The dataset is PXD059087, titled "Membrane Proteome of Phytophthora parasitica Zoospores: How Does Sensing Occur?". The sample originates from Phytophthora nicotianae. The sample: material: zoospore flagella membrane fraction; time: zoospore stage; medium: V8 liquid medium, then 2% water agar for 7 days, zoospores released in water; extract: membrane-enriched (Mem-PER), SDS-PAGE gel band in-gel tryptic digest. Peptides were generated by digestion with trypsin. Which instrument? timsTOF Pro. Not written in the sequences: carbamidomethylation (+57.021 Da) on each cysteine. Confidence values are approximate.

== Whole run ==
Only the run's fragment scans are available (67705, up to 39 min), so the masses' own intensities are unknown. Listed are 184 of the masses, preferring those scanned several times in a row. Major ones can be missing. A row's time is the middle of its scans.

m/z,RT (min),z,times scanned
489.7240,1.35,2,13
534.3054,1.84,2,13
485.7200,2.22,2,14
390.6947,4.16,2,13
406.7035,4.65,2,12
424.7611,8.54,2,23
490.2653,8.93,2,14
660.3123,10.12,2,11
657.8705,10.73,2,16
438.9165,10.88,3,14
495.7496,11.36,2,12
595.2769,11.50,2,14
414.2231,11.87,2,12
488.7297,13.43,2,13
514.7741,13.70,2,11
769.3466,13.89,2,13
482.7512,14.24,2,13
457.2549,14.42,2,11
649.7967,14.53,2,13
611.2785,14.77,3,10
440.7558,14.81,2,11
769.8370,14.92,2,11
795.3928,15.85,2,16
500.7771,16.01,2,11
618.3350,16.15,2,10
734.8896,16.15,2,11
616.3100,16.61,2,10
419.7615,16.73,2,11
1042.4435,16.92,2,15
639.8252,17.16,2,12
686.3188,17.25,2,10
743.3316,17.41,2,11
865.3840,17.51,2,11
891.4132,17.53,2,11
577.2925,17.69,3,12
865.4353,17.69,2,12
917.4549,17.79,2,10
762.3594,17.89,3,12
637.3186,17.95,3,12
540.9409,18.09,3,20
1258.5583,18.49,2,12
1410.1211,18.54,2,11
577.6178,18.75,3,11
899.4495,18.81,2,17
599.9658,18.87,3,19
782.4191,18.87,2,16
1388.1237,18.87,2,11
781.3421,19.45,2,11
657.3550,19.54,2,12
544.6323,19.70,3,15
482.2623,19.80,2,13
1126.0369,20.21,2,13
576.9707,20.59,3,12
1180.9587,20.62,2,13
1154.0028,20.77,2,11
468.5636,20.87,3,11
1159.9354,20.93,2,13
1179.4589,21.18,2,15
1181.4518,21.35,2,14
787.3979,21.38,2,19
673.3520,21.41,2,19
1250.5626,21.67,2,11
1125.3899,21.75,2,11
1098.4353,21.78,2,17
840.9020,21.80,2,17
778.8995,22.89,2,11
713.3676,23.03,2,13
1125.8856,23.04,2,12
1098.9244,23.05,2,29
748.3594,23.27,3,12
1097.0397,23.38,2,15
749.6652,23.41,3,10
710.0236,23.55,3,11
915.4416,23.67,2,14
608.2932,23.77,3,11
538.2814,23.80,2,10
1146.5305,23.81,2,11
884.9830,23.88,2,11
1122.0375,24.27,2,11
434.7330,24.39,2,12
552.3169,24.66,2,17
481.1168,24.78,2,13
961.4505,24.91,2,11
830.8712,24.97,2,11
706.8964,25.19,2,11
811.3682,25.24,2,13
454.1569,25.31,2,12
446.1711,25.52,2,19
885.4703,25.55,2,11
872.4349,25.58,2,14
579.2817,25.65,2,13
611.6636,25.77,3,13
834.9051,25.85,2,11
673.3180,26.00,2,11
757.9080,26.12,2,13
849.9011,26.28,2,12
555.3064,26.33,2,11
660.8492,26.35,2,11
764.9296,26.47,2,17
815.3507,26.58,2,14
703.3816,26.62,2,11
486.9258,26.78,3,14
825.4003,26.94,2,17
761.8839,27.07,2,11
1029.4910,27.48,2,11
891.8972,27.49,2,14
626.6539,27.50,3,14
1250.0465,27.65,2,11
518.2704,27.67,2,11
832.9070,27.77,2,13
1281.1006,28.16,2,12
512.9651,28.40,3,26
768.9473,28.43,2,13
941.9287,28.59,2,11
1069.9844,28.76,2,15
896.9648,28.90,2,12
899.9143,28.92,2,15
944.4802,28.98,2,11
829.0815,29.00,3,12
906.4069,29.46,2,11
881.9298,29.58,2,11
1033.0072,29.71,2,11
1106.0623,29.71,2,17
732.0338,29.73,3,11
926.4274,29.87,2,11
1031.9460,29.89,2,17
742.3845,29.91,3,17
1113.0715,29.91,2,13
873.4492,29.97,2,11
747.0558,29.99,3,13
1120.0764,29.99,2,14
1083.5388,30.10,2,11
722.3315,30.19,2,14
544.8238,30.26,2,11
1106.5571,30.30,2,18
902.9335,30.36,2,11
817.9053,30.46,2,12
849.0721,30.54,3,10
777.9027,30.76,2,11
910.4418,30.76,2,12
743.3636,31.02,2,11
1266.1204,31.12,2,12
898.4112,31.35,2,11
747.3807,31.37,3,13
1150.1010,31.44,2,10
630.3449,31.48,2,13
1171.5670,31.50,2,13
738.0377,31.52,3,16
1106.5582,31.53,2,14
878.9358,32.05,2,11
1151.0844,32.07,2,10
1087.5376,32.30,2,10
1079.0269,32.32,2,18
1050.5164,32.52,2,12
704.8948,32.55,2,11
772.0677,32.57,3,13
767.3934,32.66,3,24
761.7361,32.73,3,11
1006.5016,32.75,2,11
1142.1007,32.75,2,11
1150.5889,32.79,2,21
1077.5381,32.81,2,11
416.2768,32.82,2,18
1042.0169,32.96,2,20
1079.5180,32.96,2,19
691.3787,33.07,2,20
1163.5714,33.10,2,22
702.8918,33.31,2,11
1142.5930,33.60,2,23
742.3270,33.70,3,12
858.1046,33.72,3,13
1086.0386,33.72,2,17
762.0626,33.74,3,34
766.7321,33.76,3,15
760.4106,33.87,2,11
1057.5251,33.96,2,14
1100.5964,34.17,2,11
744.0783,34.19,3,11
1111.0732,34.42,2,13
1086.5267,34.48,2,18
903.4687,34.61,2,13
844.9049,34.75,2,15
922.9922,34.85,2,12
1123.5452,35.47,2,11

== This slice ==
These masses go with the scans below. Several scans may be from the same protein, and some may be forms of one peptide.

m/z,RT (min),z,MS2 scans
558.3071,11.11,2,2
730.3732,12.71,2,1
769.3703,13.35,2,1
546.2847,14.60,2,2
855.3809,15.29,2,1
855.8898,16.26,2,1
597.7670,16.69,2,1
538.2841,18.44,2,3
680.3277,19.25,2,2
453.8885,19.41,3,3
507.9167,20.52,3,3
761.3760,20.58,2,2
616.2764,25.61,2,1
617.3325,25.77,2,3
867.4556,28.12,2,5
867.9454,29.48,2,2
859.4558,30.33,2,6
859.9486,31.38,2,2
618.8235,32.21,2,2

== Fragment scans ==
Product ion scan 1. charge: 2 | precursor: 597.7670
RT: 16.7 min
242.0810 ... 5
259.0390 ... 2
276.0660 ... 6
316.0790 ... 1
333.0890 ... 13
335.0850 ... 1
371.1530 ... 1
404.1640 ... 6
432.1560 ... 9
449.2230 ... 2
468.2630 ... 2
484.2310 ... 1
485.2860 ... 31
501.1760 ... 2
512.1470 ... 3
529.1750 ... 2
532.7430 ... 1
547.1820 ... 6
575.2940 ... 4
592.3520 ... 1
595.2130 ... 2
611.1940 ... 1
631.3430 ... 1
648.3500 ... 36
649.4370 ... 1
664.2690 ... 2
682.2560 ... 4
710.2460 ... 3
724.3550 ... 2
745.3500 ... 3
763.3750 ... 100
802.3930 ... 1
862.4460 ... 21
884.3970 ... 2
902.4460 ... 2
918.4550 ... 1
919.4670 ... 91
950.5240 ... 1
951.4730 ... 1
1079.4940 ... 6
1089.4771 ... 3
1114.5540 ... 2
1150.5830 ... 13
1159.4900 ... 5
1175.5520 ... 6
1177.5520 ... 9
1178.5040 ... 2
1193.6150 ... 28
Plausible peptides: {"DCGVDYPNVR": "firm"}
From: Calcium-transporting ATPase (AM587_10007130, A0A0W8DZR8)
Fragment annotation:
b2	276.0660
b3	333.0890
a4	404.1640
b4	432.1560
y4-NH3	468.2630
y4	485.2860
b5-H2O	529.1750
b5	547.1820
y5	648.3500
a6	682.2560
b6	710.2460
y6	763.3750
y7	862.4460
y8-NH3	902.4460
y8	919.4670
y9	1079.4940

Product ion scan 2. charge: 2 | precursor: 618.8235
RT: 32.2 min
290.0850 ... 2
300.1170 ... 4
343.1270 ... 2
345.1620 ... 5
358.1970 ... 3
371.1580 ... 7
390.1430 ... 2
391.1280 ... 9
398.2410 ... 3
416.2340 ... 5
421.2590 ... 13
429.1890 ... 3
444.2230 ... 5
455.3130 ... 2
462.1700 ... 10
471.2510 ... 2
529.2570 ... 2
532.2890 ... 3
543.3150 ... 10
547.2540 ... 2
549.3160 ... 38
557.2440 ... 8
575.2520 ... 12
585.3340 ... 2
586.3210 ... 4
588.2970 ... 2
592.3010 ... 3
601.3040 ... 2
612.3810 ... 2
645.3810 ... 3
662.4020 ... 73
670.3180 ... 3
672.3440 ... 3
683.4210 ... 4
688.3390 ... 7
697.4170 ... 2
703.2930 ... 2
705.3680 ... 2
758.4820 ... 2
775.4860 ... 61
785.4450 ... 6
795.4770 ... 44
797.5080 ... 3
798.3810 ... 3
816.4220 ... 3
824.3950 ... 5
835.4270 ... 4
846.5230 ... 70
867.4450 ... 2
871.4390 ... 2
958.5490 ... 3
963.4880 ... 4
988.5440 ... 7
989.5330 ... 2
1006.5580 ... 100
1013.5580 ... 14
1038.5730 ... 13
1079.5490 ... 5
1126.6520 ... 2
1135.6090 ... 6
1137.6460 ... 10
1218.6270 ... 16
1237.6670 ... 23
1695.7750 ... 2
Plausible peptides: {"TECALLQFVR": "firm"}
From: Calcium-transporting ATPase (AM587_10007130, A0A0W8DZR8)
Fragment annotation:
internal-CAL	345.1620
b3	391.1280
y3	421.2590
b4	462.1700
y4-NH3	532.2890
a5	547.2540
y4	549.3160
b5-H2O	557.2440
b5	575.2520
y5-NH3	645.3810
y5	662.4020
b6-H2O	670.3180
b6	688.3390
y6	775.4860
b7-H2O	798.3810
y7	846.5230
y8-NH3	989.5330
y8	1006.5580
y9	1135.6090

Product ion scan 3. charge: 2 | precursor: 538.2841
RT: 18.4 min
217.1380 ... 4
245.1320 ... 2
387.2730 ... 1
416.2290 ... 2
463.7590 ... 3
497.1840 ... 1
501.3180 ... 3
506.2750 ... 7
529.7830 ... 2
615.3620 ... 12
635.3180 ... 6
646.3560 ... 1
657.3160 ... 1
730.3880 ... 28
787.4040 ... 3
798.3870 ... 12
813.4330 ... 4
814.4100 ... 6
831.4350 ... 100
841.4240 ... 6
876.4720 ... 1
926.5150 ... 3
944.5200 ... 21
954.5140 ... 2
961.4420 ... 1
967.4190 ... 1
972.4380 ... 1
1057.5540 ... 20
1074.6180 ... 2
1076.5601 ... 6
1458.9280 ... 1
Plausible peptides: {"MLTDNNLVR": "firm"}
From: Calcium-transporting ATPase (AM587_10007130, A0A0W8DZR8)
Fragment annotation:
a2	217.1380
b2	245.1320
y3	387.2730
y8-H2O++	463.7590
y4	501.3180
y5	615.3620
y6	730.3880
y7-NH3	814.4100
y7	831.4350
y8-H2O	926.5150
y8	944.5200

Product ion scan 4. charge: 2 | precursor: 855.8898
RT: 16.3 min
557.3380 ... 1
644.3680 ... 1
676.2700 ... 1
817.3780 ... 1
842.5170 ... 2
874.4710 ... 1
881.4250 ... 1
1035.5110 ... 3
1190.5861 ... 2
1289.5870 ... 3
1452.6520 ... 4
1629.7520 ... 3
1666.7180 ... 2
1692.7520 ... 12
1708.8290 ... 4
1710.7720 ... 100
Plausible peptides: {"EEYDN[Deamidated]GETQSPLEAK": "fair"}
From: Calcium-transporting ATPase (AM587_10007130, A0A0W8DZR8), if the peptide is right
Fragment annotation:
y5	557.3380
y6	644.3680
y12	1289.5870
y13	1452.6520

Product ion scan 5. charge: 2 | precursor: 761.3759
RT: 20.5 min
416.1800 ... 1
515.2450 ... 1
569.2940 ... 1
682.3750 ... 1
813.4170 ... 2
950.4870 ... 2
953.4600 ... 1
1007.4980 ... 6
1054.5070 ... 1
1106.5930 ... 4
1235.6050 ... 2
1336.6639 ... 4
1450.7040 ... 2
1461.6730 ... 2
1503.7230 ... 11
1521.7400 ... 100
Plausible peptides: {"ANTEVGHMLTFSSK": "firm"}
From: Calcium-transporting ATPase (AM587_10007130, A0A0W8DZR8)
Fragment annotation:
b4	416.1800
b5	515.2450
y5	569.2940
y6	682.3750
y7	813.4170
y8	950.4870
b9	953.4600
y9	1007.4980
b10	1054.5070
y11	1235.6050
y12	1336.6639
y13	1450.7040
prec	1521.7400

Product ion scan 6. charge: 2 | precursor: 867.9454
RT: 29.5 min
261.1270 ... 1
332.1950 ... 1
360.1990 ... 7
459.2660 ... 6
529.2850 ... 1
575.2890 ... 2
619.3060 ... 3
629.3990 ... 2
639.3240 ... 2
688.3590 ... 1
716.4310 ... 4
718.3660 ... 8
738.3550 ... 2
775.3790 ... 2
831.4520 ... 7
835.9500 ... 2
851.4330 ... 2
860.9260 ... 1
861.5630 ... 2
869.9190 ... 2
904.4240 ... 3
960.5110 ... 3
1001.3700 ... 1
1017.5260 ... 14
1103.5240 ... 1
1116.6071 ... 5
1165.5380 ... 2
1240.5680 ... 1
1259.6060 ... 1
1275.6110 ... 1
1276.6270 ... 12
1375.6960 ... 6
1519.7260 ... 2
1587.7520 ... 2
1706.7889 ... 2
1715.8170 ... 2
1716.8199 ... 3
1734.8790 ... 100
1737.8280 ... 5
Plausible peptides: {"M[Oxidation]LVVCVGEN[Deamidated]SQAGIIK": "firm"}
From: Calcium-transporting ATPase (AM587_10007130, A0A0W8DZR8)
Fragment annotation:
b2	261.1270
a3	332.1950
b3	360.1990
b4	459.2660
b5	619.3060
y6	629.3990
y13++	688.3590
y7	716.4310
b6	718.3660
b7	775.3790
y8	831.4520
prec-CH4SO++	835.9500
b8	904.4240
y9	960.5110
y10	1017.5260
y11	1116.6071
y12-NH3	1259.6060
y12	1276.6270
y13	1375.6960
prec	1734.8790

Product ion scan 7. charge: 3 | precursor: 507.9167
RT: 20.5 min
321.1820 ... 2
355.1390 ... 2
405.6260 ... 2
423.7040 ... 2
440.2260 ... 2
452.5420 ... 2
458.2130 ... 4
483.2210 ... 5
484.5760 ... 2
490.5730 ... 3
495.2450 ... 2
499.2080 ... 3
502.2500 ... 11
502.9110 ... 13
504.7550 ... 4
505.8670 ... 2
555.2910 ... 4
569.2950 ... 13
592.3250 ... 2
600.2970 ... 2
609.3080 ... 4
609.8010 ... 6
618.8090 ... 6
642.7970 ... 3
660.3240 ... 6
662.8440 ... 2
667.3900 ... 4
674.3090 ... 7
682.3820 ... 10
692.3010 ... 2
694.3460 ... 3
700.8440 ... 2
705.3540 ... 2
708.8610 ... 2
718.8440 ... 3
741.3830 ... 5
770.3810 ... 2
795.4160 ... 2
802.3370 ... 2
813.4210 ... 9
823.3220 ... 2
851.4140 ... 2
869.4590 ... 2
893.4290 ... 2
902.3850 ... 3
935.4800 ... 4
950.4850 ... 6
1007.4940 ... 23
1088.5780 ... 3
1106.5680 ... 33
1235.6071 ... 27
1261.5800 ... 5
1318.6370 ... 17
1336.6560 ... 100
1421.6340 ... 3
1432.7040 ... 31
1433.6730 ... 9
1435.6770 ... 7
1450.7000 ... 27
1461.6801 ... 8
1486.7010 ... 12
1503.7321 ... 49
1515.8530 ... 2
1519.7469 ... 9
Same neutral mass as scan 5, in a different charge state and at about the same time. The peaks in common include scan 5's y5, y6, y7, y8, y9, y11, y12 and y13.
Plausible peptides: {"ANTEVGHMLTFSSK": "firm"}
From: Calcium-transporting ATPase (AM587_10007130, A0A0W8DZR8)
Fragment annotation:
y3	321.1820
y9-H2O++	495.2450
prec-NH3+++	502.2500
y5	569.2950
y11-H2O++	609.3080
y11-NH3++	609.8010
y12-NH3++	660.3240
y6	682.3820
b7-NH3	692.3010
y7-H2O	795.4160
y7	813.4210
y8	950.4850
y9	1007.4940
y10	1106.5680
y11	1235.6071
y12-H2O	1318.6370
y12	1336.6560
y13-H2O	1432.7040
y13-NH3	1433.6730
y13	1450.7000

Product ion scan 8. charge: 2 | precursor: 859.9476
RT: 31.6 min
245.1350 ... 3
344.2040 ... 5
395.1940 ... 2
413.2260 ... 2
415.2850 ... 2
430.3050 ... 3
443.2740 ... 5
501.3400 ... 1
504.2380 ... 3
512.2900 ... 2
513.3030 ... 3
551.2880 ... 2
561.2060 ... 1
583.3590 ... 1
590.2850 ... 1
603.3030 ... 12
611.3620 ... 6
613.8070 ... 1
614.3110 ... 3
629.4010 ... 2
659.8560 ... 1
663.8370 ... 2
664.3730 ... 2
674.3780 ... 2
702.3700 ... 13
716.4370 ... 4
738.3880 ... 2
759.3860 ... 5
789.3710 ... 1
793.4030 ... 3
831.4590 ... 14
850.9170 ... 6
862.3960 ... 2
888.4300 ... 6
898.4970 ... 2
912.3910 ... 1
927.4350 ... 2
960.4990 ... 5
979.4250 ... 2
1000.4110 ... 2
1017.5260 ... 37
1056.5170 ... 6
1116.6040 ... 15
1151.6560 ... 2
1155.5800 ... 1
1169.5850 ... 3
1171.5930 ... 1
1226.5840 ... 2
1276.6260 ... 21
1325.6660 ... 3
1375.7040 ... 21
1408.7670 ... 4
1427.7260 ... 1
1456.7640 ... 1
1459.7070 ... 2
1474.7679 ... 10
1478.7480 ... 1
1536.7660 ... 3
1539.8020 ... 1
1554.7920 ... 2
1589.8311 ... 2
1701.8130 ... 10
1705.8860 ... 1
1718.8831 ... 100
Relative to scan 6, this peptide measures about 16.00 Da lighter. Shared peaks include that scan's y6, y7, y8, y9, y10, y11, y12 and y13. Moved by the same mass: scan 6's b2 to 245.1350, b3 to 344.2040, b4 to 443.2740, b5 to 603.3030, b6 to 702.3700.
Plausible peptides: {"MLVVCVGEN[Deamidated]SQAGIIK": "firm"}
From: Calcium-transporting ATPase (AM587_10007130, A0A0W8DZR8)
Fragment annotation:
b2	245.1350
b3	344.2040
y4	430.3050
b4	443.2740
y5	501.3400
b5	603.3030
y6	629.4010
a6	674.3780
b6	702.3700
y7	716.4370
b7	759.3860
y8	831.4590
b8	888.4300
y9	960.4990
y10	1017.5260
y11	1116.6040
y12	1276.6260
y13	1375.7040
y14-H2O	1456.7640
b14	1459.7070
y14	1474.7679
b15-H2O	1554.7920
prec	1718.8831

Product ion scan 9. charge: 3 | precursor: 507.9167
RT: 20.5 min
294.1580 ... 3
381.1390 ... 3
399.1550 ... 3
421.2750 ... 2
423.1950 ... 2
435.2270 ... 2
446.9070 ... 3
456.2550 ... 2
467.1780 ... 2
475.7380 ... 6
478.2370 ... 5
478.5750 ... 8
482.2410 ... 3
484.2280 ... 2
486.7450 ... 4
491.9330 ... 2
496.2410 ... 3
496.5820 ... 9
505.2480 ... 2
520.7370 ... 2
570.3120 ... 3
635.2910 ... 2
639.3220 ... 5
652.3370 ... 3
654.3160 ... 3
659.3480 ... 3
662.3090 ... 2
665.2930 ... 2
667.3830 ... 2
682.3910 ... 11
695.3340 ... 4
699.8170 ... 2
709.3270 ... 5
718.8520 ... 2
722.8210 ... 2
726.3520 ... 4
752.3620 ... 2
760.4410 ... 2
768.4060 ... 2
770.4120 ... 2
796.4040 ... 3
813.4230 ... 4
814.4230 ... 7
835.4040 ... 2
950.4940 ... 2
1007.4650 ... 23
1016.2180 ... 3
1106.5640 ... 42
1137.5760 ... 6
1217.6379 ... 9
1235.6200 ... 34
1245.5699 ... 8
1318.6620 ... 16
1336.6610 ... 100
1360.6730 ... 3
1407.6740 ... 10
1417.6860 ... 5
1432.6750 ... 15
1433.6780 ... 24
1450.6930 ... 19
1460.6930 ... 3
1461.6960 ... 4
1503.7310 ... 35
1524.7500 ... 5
The same precursor as scan 7 and at about the same time. The peaks in common include that scan's y7, y8, y10, y11, y12 and y13.
Plausible peptides: {"ANTEVGHMLTFSSK": "good"}
From: Calcium-transporting ATPase (AM587_10007130, A0A0W8DZR8)
Fragment annotation:
internal-VGH	294.1580
b4-NH3	399.1550
y8++	475.7380
b7	709.3270
y7-NH3	796.4040
y7	813.4230
y8	950.4940
y10	1106.5640
y11	1235.6200
y12-H2O	1318.6620
y12	1336.6610
y13-H2O	1432.6750
y13-NH3	1433.6780
y13	1450.6930

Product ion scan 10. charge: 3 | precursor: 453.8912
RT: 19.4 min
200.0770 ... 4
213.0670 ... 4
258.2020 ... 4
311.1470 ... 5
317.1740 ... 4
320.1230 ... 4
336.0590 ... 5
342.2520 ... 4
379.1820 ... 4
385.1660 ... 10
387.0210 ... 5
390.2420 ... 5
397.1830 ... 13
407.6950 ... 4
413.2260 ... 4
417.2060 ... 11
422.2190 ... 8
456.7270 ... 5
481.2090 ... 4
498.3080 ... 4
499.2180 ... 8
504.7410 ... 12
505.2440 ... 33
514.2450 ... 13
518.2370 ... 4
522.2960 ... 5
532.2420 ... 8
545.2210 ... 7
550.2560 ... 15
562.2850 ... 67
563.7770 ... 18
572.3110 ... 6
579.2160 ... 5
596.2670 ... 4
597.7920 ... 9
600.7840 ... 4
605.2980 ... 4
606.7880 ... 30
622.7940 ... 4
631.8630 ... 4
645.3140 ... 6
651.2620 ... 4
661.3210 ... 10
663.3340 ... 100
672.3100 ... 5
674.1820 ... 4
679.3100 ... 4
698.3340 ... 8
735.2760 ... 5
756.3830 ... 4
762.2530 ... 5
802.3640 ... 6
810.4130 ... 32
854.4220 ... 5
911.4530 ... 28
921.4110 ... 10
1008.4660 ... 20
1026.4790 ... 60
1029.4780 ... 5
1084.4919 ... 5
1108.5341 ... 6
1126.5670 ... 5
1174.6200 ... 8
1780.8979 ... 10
Plausible peptides: {"FSVDTFTGDDKK": "firm"}
From: Calcium-transporting ATPase (AM587_10007130, A0A0W8DZR8)
Fragment annotation:
y3	390.2420
y9-H2O++	504.7410
b5-H2O	532.2420
b5	550.2560
y5	562.2850
y11-H2O++	597.7920
y11++	606.7880
y6-H2O	645.3140
y6	663.3340
b6-H2O	679.3100
y7	810.4130
y8	911.4530
y9-H2O	1008.4660
y9	1026.4790
y10-NH3	1108.5341

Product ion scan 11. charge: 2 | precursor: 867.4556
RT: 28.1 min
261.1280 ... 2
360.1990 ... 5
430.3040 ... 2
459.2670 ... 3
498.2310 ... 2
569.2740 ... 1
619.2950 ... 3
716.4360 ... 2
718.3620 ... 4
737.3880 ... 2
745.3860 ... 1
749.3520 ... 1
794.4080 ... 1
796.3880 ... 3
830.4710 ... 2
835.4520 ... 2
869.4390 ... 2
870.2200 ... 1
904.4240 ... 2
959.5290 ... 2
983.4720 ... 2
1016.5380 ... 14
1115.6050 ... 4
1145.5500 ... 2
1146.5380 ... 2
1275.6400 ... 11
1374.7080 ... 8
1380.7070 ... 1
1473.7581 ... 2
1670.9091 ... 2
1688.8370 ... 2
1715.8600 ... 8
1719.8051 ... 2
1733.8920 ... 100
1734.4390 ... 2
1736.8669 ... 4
Relative to scan 6, the neutral mass is about 0.98 Da lighter. The peaks in common include that scan's b2, b3, b4, b5, b6, b8 and y7. Moved by the same mass: that scan's y8 to 830.4710, y9 to 959.5290, y10 to 1016.5380, y11 to 1115.6050, y12 to 1275.6400.
Plausible peptides: {"M[Oxidation]LVVCVGENSQAGIIK": "firm"}
From: Calcium-transporting ATPase (AM587_10007130, A0A0W8DZR8)
Fragment annotation:
b2	261.1280
b3	360.1990
y4	430.3040
b4	459.2670
b5	619.2950
y7	716.4360
b6	718.3620
y14++	737.3880
y8	830.4710
prec-CH4SO++	835.4520
b8	904.4240
y9	959.5290
y10	1016.5380
y11	1115.6050
y12	1275.6400
y13	1374.7080
y14	1473.7581
prec	1733.8920

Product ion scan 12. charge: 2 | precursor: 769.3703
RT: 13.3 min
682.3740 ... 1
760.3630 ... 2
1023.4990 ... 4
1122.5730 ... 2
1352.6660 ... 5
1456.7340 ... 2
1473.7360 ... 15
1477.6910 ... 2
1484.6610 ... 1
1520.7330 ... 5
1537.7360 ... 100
Relative to scan 5, the neutral mass is about 15.99 Da heavier. Recurring here: that scan's y6. Shifted by that mass: that scan's y9 to 1023.4990, y12 to 1352.6660.
Plausible peptides: {"ANTEVGHM[Oxidation]LTFSSK": "good"}
From: Calcium-transporting ATPase (AM587_10007130, A0A0W8DZR8)
Fragment annotation:
y6	682.3740
prec-H2O++	760.3630
y9	1023.4990
y10	1122.5730
y12	1352.6660
prec	1537.7360

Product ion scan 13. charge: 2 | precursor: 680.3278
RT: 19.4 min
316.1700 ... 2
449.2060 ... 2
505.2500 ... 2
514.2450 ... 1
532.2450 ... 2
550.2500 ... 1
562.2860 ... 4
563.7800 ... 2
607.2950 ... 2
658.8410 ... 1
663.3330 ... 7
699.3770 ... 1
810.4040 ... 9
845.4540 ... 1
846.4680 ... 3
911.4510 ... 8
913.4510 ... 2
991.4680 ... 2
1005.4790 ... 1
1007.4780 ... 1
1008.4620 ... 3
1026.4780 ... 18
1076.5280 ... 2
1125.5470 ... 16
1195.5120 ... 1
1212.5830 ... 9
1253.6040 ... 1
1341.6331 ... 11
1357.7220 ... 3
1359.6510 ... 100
The same neutral mass as scan 10, at another charge and at about the same time. Recurring here: that scan's b5, y5, y6, y7, y8 and y9.
Plausible peptides: {"FSVDTFTGDDKK": "firm"}
From: Calcium-transporting ATPase (AM587_10007130, A0A0W8DZR8)
Fragment annotation:
b3-H2O	316.1700
b4	449.2060
b5-H2O	532.2450
b5	550.2500
y5	562.2860
y6	663.3330
y7	810.4040
y8	911.4510
y9-H2O	1008.4620
y9	1026.4780
y10	1125.5470
y11	1212.5830
prec	1359.6510

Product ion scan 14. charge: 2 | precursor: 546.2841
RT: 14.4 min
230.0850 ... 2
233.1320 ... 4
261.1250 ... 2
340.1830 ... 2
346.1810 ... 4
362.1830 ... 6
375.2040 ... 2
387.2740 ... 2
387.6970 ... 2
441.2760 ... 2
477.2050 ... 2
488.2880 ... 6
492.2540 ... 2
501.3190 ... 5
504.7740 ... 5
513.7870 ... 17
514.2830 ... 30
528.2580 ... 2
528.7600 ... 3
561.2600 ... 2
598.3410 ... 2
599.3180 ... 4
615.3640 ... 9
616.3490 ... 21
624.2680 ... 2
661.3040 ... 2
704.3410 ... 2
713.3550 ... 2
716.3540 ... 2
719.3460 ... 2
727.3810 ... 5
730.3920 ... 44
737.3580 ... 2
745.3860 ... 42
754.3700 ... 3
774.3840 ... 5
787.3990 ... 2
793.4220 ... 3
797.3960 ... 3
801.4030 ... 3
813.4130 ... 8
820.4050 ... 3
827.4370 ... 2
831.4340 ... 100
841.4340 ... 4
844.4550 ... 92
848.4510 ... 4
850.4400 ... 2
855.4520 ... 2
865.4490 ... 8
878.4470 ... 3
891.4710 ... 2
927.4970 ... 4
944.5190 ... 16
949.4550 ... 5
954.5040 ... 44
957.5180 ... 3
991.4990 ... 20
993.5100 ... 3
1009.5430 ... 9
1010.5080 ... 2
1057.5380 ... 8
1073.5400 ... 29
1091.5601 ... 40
Against scan 3, this peptide measures about 16.00 Da heavier. Recurring here: scan 3's y3, y4, y5, y6, y7 and y8. Moved by the same mass: scan 3's b2 to 261.1250.
Plausible peptides: {"M[Oxidation]LTDNNLVR": "firm"}
From: Calcium-transporting ATPase (AM587_10007130, A0A0W8DZR8)
Fragment annotation:
a2	233.1320
b2	261.1250
b3	362.1830
y3	387.2740
b4	477.2050
y4	501.3190
prec-CH4SO++	514.2830
y5-NH3	598.3410
y5	615.3640
y6-NH3	713.3550
y6	730.3920
y7-H2O	813.4130
y7	831.4340
y8-NH3	927.4970
y8	944.5190
prec	1091.5601
Probably mixed in: VM[Oxidation]VEQLEAR, 2+, precursor 545.78. Ions: b3 346.1810, y3 375.2040, y4 488.2880, y5 616.3490, y6 745.3860, y7 844.4550, y8 991.4990

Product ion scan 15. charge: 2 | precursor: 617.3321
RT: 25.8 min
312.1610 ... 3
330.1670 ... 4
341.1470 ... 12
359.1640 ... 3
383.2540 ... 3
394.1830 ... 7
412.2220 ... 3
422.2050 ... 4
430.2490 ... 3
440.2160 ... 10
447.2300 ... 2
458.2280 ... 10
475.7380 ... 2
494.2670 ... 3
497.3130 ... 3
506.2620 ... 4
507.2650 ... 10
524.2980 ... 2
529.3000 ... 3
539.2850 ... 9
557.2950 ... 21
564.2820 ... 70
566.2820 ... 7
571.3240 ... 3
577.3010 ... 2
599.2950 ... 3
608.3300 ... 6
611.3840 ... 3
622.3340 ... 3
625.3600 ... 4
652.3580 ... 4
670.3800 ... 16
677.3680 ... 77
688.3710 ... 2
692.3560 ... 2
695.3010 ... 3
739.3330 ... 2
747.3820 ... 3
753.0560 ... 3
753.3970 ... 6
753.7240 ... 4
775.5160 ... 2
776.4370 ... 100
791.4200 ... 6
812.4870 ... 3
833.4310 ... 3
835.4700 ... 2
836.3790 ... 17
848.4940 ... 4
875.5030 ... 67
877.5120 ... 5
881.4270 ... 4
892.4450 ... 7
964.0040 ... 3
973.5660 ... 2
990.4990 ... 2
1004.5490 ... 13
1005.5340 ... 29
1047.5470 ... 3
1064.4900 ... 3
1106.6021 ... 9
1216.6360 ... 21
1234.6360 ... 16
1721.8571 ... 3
Plausible peptides: {"GATEVVLGLCSK": "firm"}
From: Calcium-transporting ATPase (AM587_10007130, A0A0W8DZR8)
Fragment annotation:
internal-TEV	330.1670
b4-H2O	341.1470
b5-H2O	440.2160
b5	458.2280
y9-NH3++	494.2670
y4	507.2650
a6	529.3000
b6-H2O	539.2850
b6	557.2950
y5	564.2820
prec-H2O++	608.3300
b7	670.3800
y6	677.3680
y7	776.4370
y8	875.5030
y9	1004.5490

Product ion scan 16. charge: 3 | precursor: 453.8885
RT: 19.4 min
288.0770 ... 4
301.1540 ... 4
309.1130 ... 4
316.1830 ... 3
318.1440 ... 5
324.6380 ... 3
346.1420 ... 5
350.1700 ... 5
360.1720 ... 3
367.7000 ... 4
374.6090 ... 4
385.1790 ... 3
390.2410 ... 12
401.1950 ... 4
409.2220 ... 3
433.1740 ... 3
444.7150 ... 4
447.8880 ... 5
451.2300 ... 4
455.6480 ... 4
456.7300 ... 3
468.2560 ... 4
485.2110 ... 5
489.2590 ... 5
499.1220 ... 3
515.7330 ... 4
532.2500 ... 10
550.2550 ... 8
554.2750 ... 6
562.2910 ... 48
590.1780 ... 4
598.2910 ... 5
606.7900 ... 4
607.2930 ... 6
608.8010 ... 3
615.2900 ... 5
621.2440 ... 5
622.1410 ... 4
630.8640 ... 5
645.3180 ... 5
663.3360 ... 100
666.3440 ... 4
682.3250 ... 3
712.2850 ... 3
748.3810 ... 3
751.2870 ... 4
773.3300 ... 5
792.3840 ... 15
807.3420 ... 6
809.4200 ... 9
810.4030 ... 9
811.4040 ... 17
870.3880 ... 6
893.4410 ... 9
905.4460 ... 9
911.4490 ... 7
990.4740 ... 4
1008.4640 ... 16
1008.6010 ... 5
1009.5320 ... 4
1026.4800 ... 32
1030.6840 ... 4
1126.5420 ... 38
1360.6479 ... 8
The same neutral mass as scan 13, at another charge and at about the same time. The peaks in common include that scan's b5, y5, y6, y7, y8 and y9.
Plausible peptides: {"FSVDTFTGDDKK": "firm"}
From: Calcium-transporting ATPase (AM587_10007130, A0A0W8DZR8)
Fragment annotation:
y3	390.2410
prec-H2O+++	447.8880
b5-H2O	532.2500
b5	550.2550
y10-H2O++	554.2750
y5	562.2910
y11-NH3++	598.2910
y11++	606.7900
y6-H2O	645.3180
y6	663.3360
y7-H2O	792.3840
y7	810.4030
y8-H2O	893.4410
y8	911.4490
y9-H2O	1008.4640
y9	1026.4800

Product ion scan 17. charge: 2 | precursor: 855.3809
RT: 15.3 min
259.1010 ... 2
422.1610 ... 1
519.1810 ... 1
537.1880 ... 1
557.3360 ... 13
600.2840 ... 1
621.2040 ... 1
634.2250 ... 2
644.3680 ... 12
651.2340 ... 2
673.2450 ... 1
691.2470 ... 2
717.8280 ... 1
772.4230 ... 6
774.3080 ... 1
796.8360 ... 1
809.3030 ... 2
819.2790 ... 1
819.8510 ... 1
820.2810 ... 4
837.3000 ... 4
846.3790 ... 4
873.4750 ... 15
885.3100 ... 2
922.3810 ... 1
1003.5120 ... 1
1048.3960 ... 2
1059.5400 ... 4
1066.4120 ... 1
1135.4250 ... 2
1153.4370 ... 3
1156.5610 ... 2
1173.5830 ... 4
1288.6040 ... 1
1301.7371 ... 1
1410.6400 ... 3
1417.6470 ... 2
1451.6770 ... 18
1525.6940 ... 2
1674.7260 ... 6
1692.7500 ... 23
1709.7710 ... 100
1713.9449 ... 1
Plausible peptides: {"EEYDNGETQSPLEAK": "firm"}
From: Calcium-transporting ATPase (AM587_10007130, A0A0W8DZR8)
Fragment annotation:
b3	422.1610
b4-H2O	519.1810
b4	537.1880
y5	557.3360
y6	644.3680
b5	651.2340
y13-NH3++	717.8280
y7	772.4230
a7	809.3030
b7-H2O	819.2790
b7-NH3	820.2810
b7	837.3000
prec-H2O++	846.3790
y8	873.4750
b9-H2O	1048.3960
y10	1059.5400
b9	1066.4120
b10-H2O	1135.4250
b10	1153.4370
y11-NH3	1156.5610
y11	1173.5830
y12	1288.6040
y13	1451.6770
prec	1709.7710

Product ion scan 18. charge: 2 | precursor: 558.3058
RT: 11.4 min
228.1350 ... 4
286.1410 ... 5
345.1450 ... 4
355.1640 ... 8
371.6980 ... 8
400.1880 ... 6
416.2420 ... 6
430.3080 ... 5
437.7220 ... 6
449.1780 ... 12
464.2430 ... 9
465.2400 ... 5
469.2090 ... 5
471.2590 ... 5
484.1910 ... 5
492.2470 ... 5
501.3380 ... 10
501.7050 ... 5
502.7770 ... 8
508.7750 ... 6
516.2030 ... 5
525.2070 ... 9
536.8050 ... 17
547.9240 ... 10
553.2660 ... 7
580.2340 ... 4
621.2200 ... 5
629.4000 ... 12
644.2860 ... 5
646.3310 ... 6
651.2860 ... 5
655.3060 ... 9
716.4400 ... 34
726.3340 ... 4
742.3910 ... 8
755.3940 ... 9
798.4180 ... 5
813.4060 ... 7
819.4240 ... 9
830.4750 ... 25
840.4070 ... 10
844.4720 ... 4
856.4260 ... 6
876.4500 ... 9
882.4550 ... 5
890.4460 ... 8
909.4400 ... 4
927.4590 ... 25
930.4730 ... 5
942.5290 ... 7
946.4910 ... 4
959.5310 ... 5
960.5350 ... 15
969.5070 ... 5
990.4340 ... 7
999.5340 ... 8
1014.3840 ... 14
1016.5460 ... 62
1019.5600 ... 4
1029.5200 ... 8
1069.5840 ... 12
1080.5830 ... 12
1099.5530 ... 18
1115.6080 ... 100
Against scan 8, this peptide measures about 603.28 Da lighter. Shared peaks include scan 8's y4, y5, y6 and y7. Moved by the same mass: scan 8's b14 to 856.4260 (b9 here).
Plausible peptides: {"VGENSQAGIIK": "firm"}
From: Calcium-transporting ATPase (AM587_10007130, A0A0W8DZR8)
Fragment annotation:
b3	286.1410
b4	400.1880
y4	430.3080
b5-H2O	469.2090
y9-H2O++	471.2590
y5	501.3380
y10++	508.7750
y6	629.4000
y7	716.4400
y8	830.4750
b9	856.4260
y9	959.5310
b10	969.5070
y10-NH3	999.5340
y10	1016.5460
prec	1115.6080

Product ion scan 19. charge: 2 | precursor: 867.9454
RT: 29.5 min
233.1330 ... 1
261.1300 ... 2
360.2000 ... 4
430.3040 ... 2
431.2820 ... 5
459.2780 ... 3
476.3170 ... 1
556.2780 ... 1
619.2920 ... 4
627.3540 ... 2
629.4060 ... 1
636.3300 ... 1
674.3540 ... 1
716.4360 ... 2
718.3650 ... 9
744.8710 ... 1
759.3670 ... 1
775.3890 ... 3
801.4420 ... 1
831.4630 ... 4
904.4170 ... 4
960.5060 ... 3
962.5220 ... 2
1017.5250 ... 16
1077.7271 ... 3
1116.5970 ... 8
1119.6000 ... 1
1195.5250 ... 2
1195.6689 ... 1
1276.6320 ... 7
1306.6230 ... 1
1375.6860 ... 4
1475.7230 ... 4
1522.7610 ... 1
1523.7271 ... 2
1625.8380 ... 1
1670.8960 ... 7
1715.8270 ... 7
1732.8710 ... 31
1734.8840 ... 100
Same precursor as scan 6 and at about the same time. Recurring here: that scan's y6, y7, y8, y9, y10, y11, y12 and y13.
Plausible peptides: {"M[Oxidation]LVVCVGEN[Deamidated]SQAGIIK": "firm"}
From: Calcium-transporting ATPase (AM587_10007130, A0A0W8DZR8)
Fragment annotation:
a2	233.1330
b2	261.1300
b3	360.2000
y4	430.3040
b5	619.2920
y6	629.4060
y7	716.4360
b6	718.3650
b7	775.3890
y8	831.4630
b8	904.4170
y9	960.5060
y10	1017.5250
y11	1116.5970
y12	1276.6320
y13	1375.6860
b14	1475.7230
prec	1734.8840

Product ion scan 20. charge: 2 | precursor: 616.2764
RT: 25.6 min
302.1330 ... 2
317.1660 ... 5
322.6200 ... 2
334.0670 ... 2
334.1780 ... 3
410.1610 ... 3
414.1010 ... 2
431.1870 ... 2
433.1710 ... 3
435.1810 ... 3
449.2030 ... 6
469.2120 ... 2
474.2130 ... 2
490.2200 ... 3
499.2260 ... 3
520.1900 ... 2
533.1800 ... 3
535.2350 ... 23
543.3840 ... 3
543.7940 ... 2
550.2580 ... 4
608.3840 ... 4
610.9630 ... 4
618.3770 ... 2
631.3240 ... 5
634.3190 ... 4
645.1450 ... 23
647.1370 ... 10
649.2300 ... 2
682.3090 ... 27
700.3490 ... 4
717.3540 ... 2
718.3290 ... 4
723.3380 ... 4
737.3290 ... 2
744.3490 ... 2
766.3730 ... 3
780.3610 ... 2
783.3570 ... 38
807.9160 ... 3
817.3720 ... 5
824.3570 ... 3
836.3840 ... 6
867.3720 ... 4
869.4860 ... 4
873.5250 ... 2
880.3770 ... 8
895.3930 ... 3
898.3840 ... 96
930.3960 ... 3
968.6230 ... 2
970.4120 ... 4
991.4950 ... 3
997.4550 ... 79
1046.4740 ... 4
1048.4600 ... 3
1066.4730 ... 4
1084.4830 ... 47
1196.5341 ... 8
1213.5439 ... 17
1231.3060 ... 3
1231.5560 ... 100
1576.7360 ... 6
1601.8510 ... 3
Relative to scan 13, this peptide measures about 128.10 Da lighter. Recurring here: scan 13's b4 and b5. Moved by the same mass: that scan's y6 to 535.2350 (y5 here), y7 to 682.3090 (y6 here), y8 to 783.3570 (y7 here), y9 to 898.3840 (y8 here), y10 to 997.4550 (y9 here).
Plausible peptides: {"FSVDTFTGDDK": "firm"}
From: Calcium-transporting ATPase (AM587_10007130, A0A0W8DZR8)
Fragment annotation:
b3	334.1780
b4	449.2030
y9-H2O++	490.2200
y9++	499.2260
y5	535.2350
b5	550.2580
y6	682.3090
b7-H2O	780.3610
y7	783.3570
y8-H2O	880.3770
y8	898.3840
b9	970.4120
y9	997.4550
y10-H2O	1066.4730
y10	1084.4830
prec	1231.5560

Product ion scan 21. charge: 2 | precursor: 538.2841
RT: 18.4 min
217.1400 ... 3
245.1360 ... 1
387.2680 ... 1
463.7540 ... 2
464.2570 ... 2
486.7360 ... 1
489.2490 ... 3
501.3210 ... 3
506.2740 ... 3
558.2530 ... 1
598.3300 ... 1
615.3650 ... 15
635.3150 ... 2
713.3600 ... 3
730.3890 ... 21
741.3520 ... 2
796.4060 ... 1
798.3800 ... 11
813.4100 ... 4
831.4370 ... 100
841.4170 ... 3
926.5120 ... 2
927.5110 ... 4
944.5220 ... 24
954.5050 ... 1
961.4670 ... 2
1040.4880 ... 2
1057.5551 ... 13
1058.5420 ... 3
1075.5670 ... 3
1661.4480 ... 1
The same precursor as scan 3 and at about the same time. The peaks in common include that scan's b2, y3, y4, y5, y6, y7 and y8.
Plausible peptides: {"MLTDNNLVR": "firm"}
From: Calcium-transporting ATPase (AM587_10007130, A0A0W8DZR8)
Fragment annotation:
a2	217.1400
b2	245.1360
y3	387.2680
y8-H2O++	463.7540
y8-NH3++	464.2570
y4	501.3210
y5-NH3	598.3300
y5	615.3650
y6-NH3	713.3600
y6	730.3890
y7-H2O	813.4100
y7	831.4370
y8-H2O	926.5120
y8-NH3	927.5110
y8	944.5220
prec	1075.5670

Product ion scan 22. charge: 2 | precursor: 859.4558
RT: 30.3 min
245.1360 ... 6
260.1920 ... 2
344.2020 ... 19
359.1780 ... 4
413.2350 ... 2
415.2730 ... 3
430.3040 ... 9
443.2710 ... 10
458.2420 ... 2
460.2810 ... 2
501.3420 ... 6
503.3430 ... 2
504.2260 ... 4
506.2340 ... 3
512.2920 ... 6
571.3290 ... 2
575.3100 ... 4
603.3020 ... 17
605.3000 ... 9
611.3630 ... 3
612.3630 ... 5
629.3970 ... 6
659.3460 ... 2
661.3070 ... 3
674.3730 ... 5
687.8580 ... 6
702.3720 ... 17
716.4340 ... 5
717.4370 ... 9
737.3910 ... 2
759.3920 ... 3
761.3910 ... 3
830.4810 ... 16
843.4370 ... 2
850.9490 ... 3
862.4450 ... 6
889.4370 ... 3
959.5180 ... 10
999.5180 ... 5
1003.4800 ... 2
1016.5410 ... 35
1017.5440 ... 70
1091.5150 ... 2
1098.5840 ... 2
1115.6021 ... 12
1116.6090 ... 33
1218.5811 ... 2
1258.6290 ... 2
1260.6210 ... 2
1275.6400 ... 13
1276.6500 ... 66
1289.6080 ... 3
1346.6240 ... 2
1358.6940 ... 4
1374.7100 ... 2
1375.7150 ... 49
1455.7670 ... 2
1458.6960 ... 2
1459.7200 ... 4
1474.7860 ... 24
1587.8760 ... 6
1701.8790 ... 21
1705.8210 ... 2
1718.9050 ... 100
Compared with scan 8, the neutral mass is about 0.98 Da lighter. Shared peaks include that scan's b4, b5, b6, b7, y4, y5, y6 and y7. Shifted by that mass: scan 8's y8 to 830.4810, y9 to 959.5180, y10 to 1016.5410, y11 to 1115.6021, y12 to 1275.6400.
Plausible peptides: {"MLVVCVGENSQAGIIK": "firm"}
From: Calcium-transporting ATPase (AM587_10007130, A0A0W8DZR8)
Fragment annotation:
b2	245.1360
b3	344.2020
internal-VVC	359.1780
a4	415.2730
y4	430.3040
b4	443.2710
internal-VVCV	458.2420
y5	501.3420
a5	575.3100
b5	603.3020
y6	629.3970
a6	674.3730
y13++	687.8580
b6	702.3720
y7	716.4340
y14++	737.3910
b7	759.3920
y8	830.4810
prec-NH3++	850.9490
y9	959.5180
y10-NH3	999.5180
y10	1016.5410
y11-NH3	1098.5840
y11	1115.6021
y12	1275.6400
y13	1374.7100
y14-H2O	1455.7670

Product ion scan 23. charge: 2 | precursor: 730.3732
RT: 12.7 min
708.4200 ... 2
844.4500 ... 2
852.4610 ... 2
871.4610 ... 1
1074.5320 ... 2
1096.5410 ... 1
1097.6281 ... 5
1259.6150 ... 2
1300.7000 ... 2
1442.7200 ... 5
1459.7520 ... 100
Plausible peptides: {"RLDGSVASLDGNQK": "speculative"}
From: Calcium-transporting ATPase (AM587_10007130, A0A0W8DZR8), if the peptide is right
Fragment annotation:
prec	1459.7520

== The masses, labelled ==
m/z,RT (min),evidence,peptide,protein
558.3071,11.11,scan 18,VGENSQAGIIK,Calcium-transporting ATPase (A0A0W8DZR8)
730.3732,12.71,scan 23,RLDGSVASLDGNQK (only a guess),"Calcium-transporting ATPase (A0A0W8DZR8), if the peptide is right"
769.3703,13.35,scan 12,ANTEVGHM[Oxidation]LTFSSK,Calcium-transporting ATPase (A0A0W8DZR8)
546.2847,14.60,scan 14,M[Oxidation]LTDNNLVR,Calcium-transporting ATPase (A0A0W8DZR8)
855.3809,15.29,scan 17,EEYDNGETQSPLEAK,Calcium-transporting ATPase (A0A0W8DZR8)
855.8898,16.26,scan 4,EEYDN[Deamidated]GETQSPLEAK (uncertain),"Calcium-transporting ATPase (A0A0W8DZR8), if the peptide is right"
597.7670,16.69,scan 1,DCGVDYPNVR,Calcium-transporting ATPase (A0A0W8DZR8)
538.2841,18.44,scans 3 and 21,MLTDNNLVR,Calcium-transporting ATPase (A0A0W8DZR8)
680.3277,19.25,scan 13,FSVDTFTGDDKK,Calcium-transporting ATPase (A0A0W8DZR8)
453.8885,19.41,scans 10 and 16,FSVDTFTGDDKK,Calcium-transporting ATPase (A0A0W8DZR8)
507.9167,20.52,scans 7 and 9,ANTEVGHMLTFSSK,Calcium-transporting ATPase (A0A0W8DZR8)
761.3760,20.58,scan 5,ANTEVGHMLTFSSK,Calcium-transporting ATPase (A0A0W8DZR8)
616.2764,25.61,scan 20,FSVDTFTGDDK,Calcium-transporting ATPase (A0A0W8DZR8)
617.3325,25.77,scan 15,GATEVVLGLCSK,Calcium-transporting ATPase (A0A0W8DZR8)
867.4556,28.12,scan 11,M[Oxidation]LVVCVGENSQAGIIK,Calcium-transporting ATPase (A0A0W8DZR8)
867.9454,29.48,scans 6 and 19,M[Oxidation]LVVCVGEN[Deamidated]SQAGIIK,Calcium-transporting ATPase (A0A0W8DZR8)
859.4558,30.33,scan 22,MLVVCVGENSQAGIIK,Calcium-transporting ATPase (A0A0W8DZR8)
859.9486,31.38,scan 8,MLVVCVGEN[Deamidated]SQAGIIK,Calcium-transporting ATPase (A0A0W8DZR8)
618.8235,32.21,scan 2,TECALLQFVR,Calcium-transporting ATPase (A0A0W8DZR8)

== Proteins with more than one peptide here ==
- Scans 1, 2, 3, 5, 6, 7, 8, 9, 10, 11, 12, 13, 14, 15, 16, 17, 18, 19, 20, 21 and 22: 10 peptides of Calcium-transporting ATPase (AM587_10007130, A0A0W8DZR8). These scans cover residues 239-254, 301-315, 342-353, 397-405, 491-524 and 545-556 of its 1048 residues. Scans 4 and 23 may belong here too.